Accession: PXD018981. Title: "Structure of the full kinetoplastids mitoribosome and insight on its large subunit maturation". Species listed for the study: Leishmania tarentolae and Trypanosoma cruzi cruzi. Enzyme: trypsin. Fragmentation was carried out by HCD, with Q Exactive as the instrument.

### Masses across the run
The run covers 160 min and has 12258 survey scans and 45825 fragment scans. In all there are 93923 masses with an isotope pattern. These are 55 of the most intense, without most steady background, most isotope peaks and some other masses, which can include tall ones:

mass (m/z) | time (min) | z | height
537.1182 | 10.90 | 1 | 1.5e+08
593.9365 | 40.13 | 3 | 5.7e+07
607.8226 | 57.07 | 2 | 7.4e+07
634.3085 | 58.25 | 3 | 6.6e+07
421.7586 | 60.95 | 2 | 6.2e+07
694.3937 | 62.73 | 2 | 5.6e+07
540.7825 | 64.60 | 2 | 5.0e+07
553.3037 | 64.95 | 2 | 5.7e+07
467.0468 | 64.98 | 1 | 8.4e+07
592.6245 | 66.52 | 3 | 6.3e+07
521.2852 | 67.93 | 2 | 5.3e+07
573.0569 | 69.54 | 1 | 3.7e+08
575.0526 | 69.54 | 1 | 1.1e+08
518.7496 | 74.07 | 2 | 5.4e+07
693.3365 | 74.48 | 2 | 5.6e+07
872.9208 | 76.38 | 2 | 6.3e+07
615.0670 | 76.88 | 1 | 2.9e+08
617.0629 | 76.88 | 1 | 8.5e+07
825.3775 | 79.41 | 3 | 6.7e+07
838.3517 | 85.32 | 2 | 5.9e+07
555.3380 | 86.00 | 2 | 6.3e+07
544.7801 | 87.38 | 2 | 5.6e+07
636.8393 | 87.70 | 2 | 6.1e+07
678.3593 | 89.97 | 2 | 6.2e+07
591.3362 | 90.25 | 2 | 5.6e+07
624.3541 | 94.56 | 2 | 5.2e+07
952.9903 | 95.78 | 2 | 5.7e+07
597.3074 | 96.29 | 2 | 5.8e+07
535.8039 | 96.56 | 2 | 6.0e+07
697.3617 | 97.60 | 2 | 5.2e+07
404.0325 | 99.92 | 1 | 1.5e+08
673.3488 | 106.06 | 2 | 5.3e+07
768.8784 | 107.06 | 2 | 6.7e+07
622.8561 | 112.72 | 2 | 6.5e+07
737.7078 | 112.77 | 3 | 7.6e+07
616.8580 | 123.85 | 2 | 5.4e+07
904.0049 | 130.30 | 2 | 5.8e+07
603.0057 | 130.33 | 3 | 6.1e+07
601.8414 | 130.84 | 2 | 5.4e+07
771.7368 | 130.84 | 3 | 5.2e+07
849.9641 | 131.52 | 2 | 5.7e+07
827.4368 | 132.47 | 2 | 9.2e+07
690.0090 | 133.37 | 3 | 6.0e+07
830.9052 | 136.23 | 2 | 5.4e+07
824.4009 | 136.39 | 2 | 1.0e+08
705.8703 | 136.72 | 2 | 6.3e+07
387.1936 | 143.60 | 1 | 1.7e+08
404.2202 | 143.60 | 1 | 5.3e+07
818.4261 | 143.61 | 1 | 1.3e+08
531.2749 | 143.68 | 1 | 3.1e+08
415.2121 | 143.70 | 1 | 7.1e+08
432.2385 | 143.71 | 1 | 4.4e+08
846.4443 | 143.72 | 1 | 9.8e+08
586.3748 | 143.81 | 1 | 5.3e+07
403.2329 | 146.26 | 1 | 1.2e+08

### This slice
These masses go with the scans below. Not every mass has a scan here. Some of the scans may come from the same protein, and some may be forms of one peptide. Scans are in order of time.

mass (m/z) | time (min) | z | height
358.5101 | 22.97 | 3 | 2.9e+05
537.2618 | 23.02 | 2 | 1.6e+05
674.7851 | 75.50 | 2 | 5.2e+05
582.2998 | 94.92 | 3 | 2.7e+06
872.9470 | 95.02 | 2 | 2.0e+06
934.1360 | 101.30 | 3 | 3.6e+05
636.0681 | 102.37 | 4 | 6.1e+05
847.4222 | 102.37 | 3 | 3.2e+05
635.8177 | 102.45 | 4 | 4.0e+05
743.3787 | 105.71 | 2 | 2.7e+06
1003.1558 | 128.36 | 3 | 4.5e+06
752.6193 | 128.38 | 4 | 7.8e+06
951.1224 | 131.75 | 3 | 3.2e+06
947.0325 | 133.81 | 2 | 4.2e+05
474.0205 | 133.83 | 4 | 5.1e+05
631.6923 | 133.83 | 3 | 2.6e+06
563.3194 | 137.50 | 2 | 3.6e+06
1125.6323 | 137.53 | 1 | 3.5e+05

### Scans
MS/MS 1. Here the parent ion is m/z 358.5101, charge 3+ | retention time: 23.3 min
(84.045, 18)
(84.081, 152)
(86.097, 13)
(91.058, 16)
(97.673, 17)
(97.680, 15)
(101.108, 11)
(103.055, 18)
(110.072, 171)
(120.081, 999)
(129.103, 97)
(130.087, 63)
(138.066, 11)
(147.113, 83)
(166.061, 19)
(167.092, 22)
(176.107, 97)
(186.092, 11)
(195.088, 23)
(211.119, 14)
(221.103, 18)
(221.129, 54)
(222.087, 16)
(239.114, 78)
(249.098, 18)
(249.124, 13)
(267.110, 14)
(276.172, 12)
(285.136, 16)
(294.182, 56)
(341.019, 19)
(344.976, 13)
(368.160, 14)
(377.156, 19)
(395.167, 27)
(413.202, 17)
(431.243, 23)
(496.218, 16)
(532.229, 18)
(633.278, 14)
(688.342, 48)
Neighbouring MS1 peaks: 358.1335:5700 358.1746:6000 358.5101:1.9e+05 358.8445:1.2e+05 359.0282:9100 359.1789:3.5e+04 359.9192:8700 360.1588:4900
Labelled peaks:
y1 +K	147.11
y2 +F	294.18
y3 +H	431.24
y5 +EQ	688.34
y6^2 +H	413.20
b2 +FT	249.12
y1-18	129.10
y1-17	130.09
y2-18	276.17
a2	221.13
int TH-28	211.12
int TH-18	221.10
int TH	239.11
int HE-18	249.10
int HE	267.11
int HF	285.14
int THE	368.16
int HEQ-18	377.16
int HEQ	395.17
int THEQ	496.22
int HEQH	532.23
imm(E-18)	84.05
imm(K-17)	84.08
imm(K)	101.11
imm(H)	110.07
imm(F)	120.08
Putative peptide: FTHEQHFK
Reliability: 99%
Runners-up: none

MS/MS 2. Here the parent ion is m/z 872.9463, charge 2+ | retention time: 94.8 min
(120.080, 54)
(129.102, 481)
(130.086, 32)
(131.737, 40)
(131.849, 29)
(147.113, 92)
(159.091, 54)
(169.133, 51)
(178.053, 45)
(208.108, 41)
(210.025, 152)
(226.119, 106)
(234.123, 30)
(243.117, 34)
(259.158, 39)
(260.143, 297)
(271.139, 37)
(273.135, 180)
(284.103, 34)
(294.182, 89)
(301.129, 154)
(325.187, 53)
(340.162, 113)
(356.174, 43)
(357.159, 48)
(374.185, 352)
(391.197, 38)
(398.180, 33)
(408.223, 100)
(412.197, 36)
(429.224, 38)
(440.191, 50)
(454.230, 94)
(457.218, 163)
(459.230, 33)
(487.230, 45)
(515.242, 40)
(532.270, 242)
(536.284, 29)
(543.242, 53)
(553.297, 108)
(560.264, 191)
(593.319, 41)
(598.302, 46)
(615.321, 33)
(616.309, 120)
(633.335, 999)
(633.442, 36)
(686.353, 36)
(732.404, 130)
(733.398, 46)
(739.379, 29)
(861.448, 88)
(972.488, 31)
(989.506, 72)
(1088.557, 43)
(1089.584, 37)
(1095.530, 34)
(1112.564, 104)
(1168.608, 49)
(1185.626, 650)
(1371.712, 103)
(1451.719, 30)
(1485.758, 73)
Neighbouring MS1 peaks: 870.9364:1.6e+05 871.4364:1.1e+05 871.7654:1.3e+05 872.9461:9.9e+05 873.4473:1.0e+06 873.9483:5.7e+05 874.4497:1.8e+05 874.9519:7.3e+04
Labelled peaks:
y1 +K	147.11
y2 +F	294.18
y3 +N	408.22
y4 +Q	536.28
y5 +P	633.34
y6 +V	732.40
y7 +E	861.45
y8 +Q	989.51
y10 +PV	1185.63
y10^2	593.32
y11 +W	1371.71
y11^2	686.35
y12 +N	1485.76
b2 +MK	260.14
b3 +N	374.19
b4 +W	560.26
b9	1112.56
b12 +PQN	1451.72
y1-18	129.10
y1-17	130.09
y3-17	391.20
y5-17	616.31
y8-17	972.49
y10-17	1168.61
b2-17	243.12
b3-18	356.17
b3-17	357.16
b4-17	543.24
b9-17	1095.53
a4	532.27
int PQ	226.12
int NW-28	273.14
int NW	301.13
int PVQ	325.19
int PQN	340.16
int NWP	398.18
int KNW	429.22
int PVQE	454.23
int PQNF	487.23
int PVQEV	553.30
imm(F)	120.08
imm(W)	159.09
Putative peptide: MKNWPVQEVPQNFK
Reliability: 99%
Runners-up: none

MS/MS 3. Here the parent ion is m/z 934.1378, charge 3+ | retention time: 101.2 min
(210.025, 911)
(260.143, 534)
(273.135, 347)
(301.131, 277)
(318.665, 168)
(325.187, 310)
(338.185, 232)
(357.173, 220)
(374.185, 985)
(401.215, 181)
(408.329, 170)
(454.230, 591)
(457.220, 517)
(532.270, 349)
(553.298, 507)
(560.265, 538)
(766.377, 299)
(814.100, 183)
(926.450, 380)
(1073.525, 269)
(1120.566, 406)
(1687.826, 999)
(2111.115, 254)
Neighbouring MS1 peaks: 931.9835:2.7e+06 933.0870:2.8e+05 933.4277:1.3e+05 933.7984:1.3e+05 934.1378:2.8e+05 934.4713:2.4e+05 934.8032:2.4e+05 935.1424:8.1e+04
Labelled peaks:
y7	926.45
y8 +F	1073.53
y13	1687.83
y18^2	1120.57
b2 +MK	260.14
b3 +N	374.19
b4 +W	560.27
a4	532.27
int NW-28	273.14
int NW	301.13
int PVQ	325.19
int PVQE	454.23
int PVQEV	553.30
Putative peptide: MKNWPVQEVPQNFKFTHEQHFK isolated at M+1
Reliability: 90%
Runners-up: none

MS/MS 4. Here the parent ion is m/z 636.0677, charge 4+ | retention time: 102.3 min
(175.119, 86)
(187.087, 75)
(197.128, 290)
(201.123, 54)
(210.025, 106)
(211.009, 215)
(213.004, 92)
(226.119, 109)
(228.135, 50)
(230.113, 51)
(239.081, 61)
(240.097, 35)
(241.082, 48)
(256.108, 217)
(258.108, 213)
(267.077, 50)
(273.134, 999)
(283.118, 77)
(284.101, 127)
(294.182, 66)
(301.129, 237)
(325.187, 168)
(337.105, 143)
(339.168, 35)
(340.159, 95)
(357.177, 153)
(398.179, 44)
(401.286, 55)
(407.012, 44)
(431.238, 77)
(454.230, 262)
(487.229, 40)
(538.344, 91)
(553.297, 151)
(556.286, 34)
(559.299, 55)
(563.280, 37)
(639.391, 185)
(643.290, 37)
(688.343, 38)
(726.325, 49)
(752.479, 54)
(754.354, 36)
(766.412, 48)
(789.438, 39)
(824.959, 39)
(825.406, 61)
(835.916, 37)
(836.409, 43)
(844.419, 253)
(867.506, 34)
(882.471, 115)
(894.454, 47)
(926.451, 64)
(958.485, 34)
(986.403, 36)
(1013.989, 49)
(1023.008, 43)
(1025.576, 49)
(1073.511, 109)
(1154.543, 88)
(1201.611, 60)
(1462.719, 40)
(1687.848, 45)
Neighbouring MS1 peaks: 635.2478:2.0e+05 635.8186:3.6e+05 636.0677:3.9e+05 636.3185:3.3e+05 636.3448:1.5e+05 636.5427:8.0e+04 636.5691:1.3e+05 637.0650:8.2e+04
Labelled peaks:
y2 +FK	294.18
y3 +H	431.24
y4 +Q	559.30
y5 +E	688.34
y6 +H	825.41
y7 +T	926.45
y8 +F	1073.51
y9 +K	1201.61
y11 +NF	1462.72
y13 +PQ	1687.85
y13^2	844.42
y13^3	563.28
y15^2 +EV	958.49
b2 +NW	301.13
b3 +P	398.18
b6 +VQE	754.35
y13-17^2	835.92
y16-17^2	1013.99
b2-18	283.12
b2-17	284.10
b7-17	836.41
a2	273.13
int PVQ	325.19
int VQE-18	339.17
int PQN	340.16
int VQE	357.18
int PVQE	454.23
int PQNF	487.23
int PVQEV	553.30
Putative peptide: NWPVQEVPQNFKFTHEQHFK isolated at M+1
Reliability: 99%
Runners-up: none

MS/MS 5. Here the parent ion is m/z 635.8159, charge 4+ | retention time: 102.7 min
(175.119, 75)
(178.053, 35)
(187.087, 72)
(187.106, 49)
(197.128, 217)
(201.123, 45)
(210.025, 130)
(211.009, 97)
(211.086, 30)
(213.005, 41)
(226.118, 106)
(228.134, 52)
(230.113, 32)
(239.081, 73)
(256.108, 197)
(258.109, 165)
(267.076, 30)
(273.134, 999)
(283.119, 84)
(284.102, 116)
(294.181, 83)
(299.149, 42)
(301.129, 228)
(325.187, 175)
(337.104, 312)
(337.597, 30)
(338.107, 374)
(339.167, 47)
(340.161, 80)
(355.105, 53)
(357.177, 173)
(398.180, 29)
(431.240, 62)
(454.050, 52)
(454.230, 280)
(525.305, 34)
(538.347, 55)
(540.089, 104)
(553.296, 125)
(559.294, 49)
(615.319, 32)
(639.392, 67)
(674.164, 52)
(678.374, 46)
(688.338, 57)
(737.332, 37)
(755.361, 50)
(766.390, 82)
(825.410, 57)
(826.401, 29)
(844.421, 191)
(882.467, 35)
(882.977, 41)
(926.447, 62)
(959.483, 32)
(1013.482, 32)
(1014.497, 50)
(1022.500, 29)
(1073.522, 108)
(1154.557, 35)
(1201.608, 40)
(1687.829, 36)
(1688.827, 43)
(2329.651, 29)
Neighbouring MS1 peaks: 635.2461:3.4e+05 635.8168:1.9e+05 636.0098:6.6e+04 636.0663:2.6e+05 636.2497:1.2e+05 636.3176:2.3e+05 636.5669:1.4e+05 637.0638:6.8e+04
Relative to scan 1, the neutral mass is about 1466.73 Da heavier. Recurring here: scan 1's y2, y3 and y5.
Labelled peaks:
y2 +FK	294.18
y3 +H	431.24
y4 +Q	559.29
y4^3	187.11
y5 +E	688.34
y6 +H	825.41
y7 +T	926.45
y8 +F	1073.52
y9 +K	1201.61
y13	1687.83
y13^2	844.42
y16^2 +QEV	1022.50
b2 +NW	301.13
b3 +P	398.18
y16-18^2	1013.48
b2-18	283.12
b2-17	284.10
b6-17	737.33
a2	273.13
int PVQ	325.19
int VQE-18	339.17
int PQN	340.16
int VQE	357.18
int PVQE	454.23
int PVQEV	553.30
y13 iso1	1688.83
Putative peptide: NWPVQEVPQNFKFTHEQHFK
Reliability: 99%
Runners-up: none

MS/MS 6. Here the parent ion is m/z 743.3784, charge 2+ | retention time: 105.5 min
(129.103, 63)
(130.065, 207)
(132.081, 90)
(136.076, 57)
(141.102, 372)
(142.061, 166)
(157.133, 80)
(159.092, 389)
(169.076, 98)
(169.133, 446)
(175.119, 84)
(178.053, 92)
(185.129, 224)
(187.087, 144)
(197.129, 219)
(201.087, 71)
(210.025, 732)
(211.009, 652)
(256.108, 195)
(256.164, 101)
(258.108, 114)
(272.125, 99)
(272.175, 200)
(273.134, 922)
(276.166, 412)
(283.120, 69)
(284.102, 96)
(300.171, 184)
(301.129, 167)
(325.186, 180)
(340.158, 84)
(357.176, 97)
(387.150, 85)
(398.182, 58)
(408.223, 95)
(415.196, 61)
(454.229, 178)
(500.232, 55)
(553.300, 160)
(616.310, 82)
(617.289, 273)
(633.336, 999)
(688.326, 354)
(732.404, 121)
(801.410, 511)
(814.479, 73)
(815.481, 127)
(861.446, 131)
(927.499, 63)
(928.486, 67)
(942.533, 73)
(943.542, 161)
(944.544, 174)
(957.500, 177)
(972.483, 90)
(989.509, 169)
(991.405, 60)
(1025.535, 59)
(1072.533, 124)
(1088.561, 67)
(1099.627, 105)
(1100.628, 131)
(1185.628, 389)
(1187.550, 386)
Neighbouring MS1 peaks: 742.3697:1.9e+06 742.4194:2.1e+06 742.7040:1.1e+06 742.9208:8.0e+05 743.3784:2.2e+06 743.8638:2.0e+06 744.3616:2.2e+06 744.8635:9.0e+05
Against scan 2, this peptide measures about 259.14 Da lighter. The peaks in common include that scan's y3, y5, y6, y7, y8 and y10. Shifted by that mass: scan 2's b4 to 301.13 (b2 here).
Labelled peaks:
y3 +NFK	408.22
y5 +PQ	633.34
y6 +V	732.40
y7 +E	861.45
y8 +Q	989.51
y10 +PV	1185.63
b2 +NW	301.13
b3 +P	398.18
y1-18	129.10
y5-17	616.31
y8-17	972.48
b2-18	283.12
b2-17	284.10
a2	273.13
int PVQ	325.19
int VQE	357.18
int PVQE	454.23
int PVQEV	553.30
imm(W)	159.09
Putative peptide: NWPVQEVPQNFK
Reliability: 99%
Runners-up: none
Another precursor seems to contribute: LWDDGVIAPEDTR (2+, m/z 743.86): y1 175.12, y2 276.17, b2 300.17, b3 415.20, y5 617.29, y6 688.33, y7 801.41, y9 957.50, y10 1072.53, y11 1187.55

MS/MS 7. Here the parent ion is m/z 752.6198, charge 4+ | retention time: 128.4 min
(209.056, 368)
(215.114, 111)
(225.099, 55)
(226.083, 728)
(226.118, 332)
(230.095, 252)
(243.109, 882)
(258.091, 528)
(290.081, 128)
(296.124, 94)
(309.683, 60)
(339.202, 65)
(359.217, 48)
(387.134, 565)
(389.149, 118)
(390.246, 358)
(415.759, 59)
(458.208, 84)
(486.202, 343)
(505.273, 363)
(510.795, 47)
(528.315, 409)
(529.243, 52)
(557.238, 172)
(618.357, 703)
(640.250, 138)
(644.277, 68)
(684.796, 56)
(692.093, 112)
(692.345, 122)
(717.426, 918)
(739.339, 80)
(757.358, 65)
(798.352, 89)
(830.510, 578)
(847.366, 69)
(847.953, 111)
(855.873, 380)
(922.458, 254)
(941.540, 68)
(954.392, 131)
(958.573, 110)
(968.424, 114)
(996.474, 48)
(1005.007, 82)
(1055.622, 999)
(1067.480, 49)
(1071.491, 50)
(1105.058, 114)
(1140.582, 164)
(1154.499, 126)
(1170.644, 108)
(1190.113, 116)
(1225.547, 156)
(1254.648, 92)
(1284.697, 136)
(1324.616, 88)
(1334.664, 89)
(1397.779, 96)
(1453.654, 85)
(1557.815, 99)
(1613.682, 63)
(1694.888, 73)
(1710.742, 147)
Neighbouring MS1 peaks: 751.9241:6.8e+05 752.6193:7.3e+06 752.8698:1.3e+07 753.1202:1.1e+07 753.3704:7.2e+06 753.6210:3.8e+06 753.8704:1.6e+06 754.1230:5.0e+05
Labelled peaks:
y3 +SKR	390.25
y4 +D	505.27
y5 +L	618.36
y5^2	309.68
y6 +V	717.43
y6^2	359.22
y7 +I	830.51
y7^2	415.76
y8 +Q	958.57
y9 +P	1055.62
y9^2	528.32
y10 +D	1170.64
y11 +N	1284.70
y12 +L	1397.78
y13 +C[Carbamidomethyl]	1557.82
y16^2 +WQH	1005.01
y18^2 +SL	1105.06
y19^2 +A	1140.58
y20^2 +V	1190.11
y21^2 +E	1254.65
y22^2 +C[Carbamidomethyl]	1334.66
y23^3 +P	922.46
y23^4	692.09
b2 +NQ	243.11
y8-17	941.54
b2-18	225.10
b2-17	226.08
a2	215.11
int QP	226.12
int PC[Carbamidomethyl]-28	230.10
int PC[Carbamidomethyl]	258.09
int C[Carbamidomethyl]E	290.08
int PQI	339.20
int PC[Carbamidomethyl]E	387.13
int C[Carbamidomethyl]EV	389.15
int PC[Carbamidomethyl]EV	486.20
int PC[Carbamidomethyl]EVA	557.24
y23^4 iso1	692.35
Putative peptide: NQPC[Carbamidomethyl]EVASLWQHC[Carbamidomethyl]LNDPQIVLDSKR
Reliability: 99%
Runners-up: none

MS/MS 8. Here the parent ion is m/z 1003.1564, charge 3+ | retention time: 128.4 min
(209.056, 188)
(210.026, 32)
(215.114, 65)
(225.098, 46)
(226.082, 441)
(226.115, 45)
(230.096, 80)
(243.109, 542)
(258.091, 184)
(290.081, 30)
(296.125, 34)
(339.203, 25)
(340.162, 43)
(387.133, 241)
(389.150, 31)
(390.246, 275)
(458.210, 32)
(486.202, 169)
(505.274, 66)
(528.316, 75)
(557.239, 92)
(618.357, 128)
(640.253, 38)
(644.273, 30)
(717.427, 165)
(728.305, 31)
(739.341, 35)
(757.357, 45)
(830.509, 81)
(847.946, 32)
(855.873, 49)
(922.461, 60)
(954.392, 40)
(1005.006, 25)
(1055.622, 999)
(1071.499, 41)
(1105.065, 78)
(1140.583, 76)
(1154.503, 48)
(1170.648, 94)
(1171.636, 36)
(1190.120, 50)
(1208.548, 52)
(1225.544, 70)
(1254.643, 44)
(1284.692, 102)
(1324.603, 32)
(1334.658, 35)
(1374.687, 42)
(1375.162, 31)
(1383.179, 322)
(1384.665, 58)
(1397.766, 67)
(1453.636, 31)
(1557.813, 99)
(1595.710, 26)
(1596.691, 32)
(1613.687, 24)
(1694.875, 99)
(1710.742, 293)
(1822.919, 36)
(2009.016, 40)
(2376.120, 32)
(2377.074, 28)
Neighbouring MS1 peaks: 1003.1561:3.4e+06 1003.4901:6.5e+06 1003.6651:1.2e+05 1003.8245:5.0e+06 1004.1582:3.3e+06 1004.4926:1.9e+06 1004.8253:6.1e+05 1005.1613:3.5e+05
The same neutral mass as scan 7, in a different charge state and at about the same time. Shared peaks include that scan's y13, y16^2, y18^2, y19^2, y20^2, y21^2, y22^2 and y23^3.
Labelled peaks:
y3 +SKR	390.25
y4 +D	505.27
y5 +L	618.36
y6 +V	717.43
y7 +I	830.51
y9 +PQ	1055.62
y9^2	528.32
y10 +D	1170.65
y11 +N	1284.69
y12 +L	1397.77
y13 +C[Carbamidomethyl]	1557.81
y14 +H	1694.88
y14^2	847.95
y15 +Q	1822.92
y16 +W	2009.02
y16^2	1005.01
y18^2 +SL	1105.07
y19^2 +A	1140.58
y20^2 +V	1190.12
y21^2 +E	1254.64
y22^2 +C[Carbamidomethyl]	1334.66
y23^2 +P	1383.18
y23^3	922.46
b2 +NQ	243.11
b3 +P	340.16
b6 +C[Carbamidomethyl]EV	728.31
b2-18	225.10
b2-17	226.08
a2	215.11
int PC[Carbamidomethyl]-28	230.10
int PC[Carbamidomethyl]	258.09
int C[Carbamidomethyl]E	290.08
int PQI	339.20
int PC[Carbamidomethyl]E	387.13
int C[Carbamidomethyl]EV	389.15
int PC[Carbamidomethyl]EV	486.20
int PC[Carbamidomethyl]EVA	557.24
int PC[Carbamidomethyl]EVAS	644.27
Putative peptide: NQPC[Carbamidomethyl]EVASLWQHC[Carbamidomethyl]LNDPQIVLDSKR
Reliability: 99%
Runners-up: none

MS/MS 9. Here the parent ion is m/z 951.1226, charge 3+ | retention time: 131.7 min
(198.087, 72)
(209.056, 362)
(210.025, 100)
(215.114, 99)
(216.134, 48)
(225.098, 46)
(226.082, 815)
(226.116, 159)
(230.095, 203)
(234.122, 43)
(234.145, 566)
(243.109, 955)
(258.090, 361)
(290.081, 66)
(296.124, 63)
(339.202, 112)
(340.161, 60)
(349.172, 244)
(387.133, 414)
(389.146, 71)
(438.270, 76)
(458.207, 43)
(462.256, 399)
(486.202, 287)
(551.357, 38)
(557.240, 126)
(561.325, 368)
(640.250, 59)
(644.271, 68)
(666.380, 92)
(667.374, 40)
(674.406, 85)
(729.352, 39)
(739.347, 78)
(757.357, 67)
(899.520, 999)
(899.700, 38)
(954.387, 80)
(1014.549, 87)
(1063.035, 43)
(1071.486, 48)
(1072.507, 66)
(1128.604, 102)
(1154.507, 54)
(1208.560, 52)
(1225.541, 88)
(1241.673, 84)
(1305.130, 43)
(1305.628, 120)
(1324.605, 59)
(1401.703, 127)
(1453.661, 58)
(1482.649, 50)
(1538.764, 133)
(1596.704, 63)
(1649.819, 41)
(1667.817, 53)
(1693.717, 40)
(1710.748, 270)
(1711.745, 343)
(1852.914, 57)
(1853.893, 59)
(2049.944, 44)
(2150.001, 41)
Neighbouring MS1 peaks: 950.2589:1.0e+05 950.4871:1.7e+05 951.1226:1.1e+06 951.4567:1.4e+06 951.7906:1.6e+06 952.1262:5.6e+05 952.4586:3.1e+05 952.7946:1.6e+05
Against scan 8, the neutral mass is about 156.10 Da lighter. Recurring here: scan 8's b2 and b3. Moved by the same mass: scan 8's y3 to 234.15 (y2 here), y4 to 349.17 (y3 here), y5 to 462.26 (y4 here), y6 to 561.33 (y5 here), y7 to 674.41 (y6 here).
Labelled peaks:
y2 +SK	234.15
y3 +D	349.17
y4 +L	462.26
y5 +V	561.33
y6 +I	674.41
y8 +PQ	899.52
y9 +D	1014.55
y11 +LN	1241.67
y12 +C[Carbamidomethyl]	1401.70
y13 +H	1538.76
y15 +WQ	1852.91
y22^2	1305.13
b2 +NQ	243.11
b3 +P	340.16
y2-18	216.13
b2-18	225.10
b2-17	226.08
a2	215.11
int PC[Carbamidomethyl]-28	230.10
int PC[Carbamidomethyl]	258.09
int C[Carbamidomethyl]E	290.08
int PQI	339.20
int PC[Carbamidomethyl]E	387.13
int PQIV	438.27
int PC[Carbamidomethyl]EV	486.20
int PQIVL	551.36
int PC[Carbamidomethyl]EVA	557.24
int PC[Carbamidomethyl]EVAS	644.27
int PQIVLD	666.38
y22^2 iso1	1305.63
Putative peptide: NQPC[Carbamidomethyl]EVASLWQHC[Carbamidomethyl]LNDPQIVLDSK
Reliability: 99%
Runners-up: none

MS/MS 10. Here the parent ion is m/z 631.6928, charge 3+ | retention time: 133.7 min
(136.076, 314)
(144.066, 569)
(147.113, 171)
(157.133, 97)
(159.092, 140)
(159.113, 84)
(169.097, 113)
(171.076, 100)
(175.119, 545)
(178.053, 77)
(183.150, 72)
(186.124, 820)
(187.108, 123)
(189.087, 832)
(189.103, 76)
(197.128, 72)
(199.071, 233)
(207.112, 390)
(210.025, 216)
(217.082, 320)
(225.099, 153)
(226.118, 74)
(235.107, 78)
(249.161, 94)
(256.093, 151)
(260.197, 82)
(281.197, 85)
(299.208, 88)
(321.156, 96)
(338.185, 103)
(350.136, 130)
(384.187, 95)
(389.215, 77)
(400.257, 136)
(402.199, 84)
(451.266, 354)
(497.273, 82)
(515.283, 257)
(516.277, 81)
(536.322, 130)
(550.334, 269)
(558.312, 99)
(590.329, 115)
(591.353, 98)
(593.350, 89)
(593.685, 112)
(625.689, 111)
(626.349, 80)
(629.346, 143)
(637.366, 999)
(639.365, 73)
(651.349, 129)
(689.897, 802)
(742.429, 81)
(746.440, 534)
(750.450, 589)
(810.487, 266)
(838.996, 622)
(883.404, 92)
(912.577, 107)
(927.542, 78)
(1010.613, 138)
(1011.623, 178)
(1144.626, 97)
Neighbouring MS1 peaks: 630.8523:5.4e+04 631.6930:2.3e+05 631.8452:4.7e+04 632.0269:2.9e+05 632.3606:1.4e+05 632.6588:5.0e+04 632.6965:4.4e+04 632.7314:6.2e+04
Labelled peaks:
y1 +R	175.12
y2 +Y	338.19
y3 +L	451.27
y4 +V	550.33
y5 +S	637.37
y6 +L	750.45
y8 +FL	1010.61
y11^2 +PRD	689.90
y12^2 +I	746.44
y13^2 +K	810.49
y14^2 +G	839.00
y15^3 +T	593.35
b2 +DT	217.08
b4 +GK	402.20
b5 +I	515.28
y2-17	321.16
b2-18	199.07
b3-18	256.09
b4-18	384.19
b5-18	497.27
a2	189.09
p-18^3	625.69
int SV-28	159.11
int SV-18	169.10
int GK	186.12
int SV	187.11
int GKI	299.21
int TGKI	400.26
int PRDFLL	742.43
imm(Y)	136.08
y15^3 iso1	593.69
Putative peptide: DTGKIPRDFLLSVLYR
Reliability: 99%
Runners-up: none

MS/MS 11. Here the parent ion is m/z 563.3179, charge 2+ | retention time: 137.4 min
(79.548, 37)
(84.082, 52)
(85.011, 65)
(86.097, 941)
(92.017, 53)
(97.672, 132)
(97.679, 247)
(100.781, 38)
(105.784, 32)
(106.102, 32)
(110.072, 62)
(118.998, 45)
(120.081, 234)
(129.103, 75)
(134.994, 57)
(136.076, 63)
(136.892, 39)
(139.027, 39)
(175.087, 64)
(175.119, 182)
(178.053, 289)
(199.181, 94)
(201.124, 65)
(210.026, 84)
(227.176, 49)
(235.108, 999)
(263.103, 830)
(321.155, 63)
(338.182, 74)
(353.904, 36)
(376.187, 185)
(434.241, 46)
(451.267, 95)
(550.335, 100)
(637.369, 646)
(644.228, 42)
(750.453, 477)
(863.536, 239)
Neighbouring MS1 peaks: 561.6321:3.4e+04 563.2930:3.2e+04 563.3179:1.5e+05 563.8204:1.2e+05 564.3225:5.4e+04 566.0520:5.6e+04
Relative to scan 10, the neutral mass is about 767.44 Da lighter. Recurring here: scan 10's y1, y2, y3, y4, y5 and y6.
Labelled peaks:
y1 +R	175.12
y2 +Y	338.18
y3 +L	451.27
y4 +V	550.34
y5 +S	637.37
y6 +L	750.45
y7 +L	863.54
b2 +DF	263.10
b3 +L	376.19
y2-17	321.16
y3-17	434.24
a2	235.11
int LL-28	199.18
int LS	201.12
int LL	227.18
imm(L/I)	86.10
imm(F)	120.08
imm(Y)	136.08
Putative peptide: DFLLSVLYR
Reliability: 99%
Runners-up: none

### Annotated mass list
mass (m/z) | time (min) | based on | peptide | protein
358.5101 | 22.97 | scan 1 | FTHEQHFK | Uncharacterized protein (A0A640KMV1)
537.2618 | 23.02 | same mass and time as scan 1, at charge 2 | FTHEQHFK | Uncharacterized protein (A0A640KMV1)
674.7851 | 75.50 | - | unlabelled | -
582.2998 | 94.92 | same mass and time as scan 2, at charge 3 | MKNWPVQEVPQNFK | Uncharacterized protein (A0A640KMV1)
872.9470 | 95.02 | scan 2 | MKNWPVQEVPQNFK | Uncharacterized protein (A0A640KMV1)
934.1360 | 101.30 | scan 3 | MKNWPVQEVPQNFKFTHEQHFK isolated at M+1 | Uncharacterized protein (A0A640KMV1)
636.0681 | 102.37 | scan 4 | NWPVQEVPQNFKFTHEQHFK isolated at M+1 | Uncharacterized protein (A0A640KMV1)
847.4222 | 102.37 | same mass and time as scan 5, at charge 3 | NWPVQEVPQNFKFTHEQHFK | Uncharacterized protein (A0A640KMV1)
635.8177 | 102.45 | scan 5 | NWPVQEVPQNFKFTHEQHFK | Uncharacterized protein (A0A640KMV1)
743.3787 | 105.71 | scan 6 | NWPVQEVPQNFK | Uncharacterized protein (A0A640KMV1)
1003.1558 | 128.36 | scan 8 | NQPC[Carbamidomethyl]EVASLWQHC[Carbamidomethyl]LNDPQIVLDSKR | Uncharacterized protein (A0A640KMV1)
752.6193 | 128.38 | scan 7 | NQPC[Carbamidomethyl]EVASLWQHC[Carbamidomethyl]LNDPQIVLDSKR | Uncharacterized protein (A0A640KMV1)
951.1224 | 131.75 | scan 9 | NQPC[Carbamidomethyl]EVASLWQHC[Carbamidomethyl]LNDPQIVLDSK | Uncharacterized protein (A0A640KMV1)
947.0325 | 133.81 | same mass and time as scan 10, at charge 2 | DTGKIPRDFLLSVLYR | Uncharacterized protein (A0A640KMV1)
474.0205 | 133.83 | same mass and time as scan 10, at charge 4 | DTGKIPRDFLLSVLYR | Uncharacterized protein (A0A640KMV1)
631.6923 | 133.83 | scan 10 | DTGKIPRDFLLSVLYR | Uncharacterized protein (A0A640KMV1)
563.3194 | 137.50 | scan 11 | DFLLSVLYR | Uncharacterized protein (A0A640KMV1)
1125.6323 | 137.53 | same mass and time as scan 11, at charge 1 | DFLLSVLYR | Uncharacterized protein (A0A640KMV1)

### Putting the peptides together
- Scans 1, 2, 3, 4, 5, 6, 7, 8, 9, 10 and 11: 9 peptides of Uncharacterized protein (LtaPh_3001100, A0A640KMV1). These scans cover residues 26-47 and 54-94 of its 240 residues.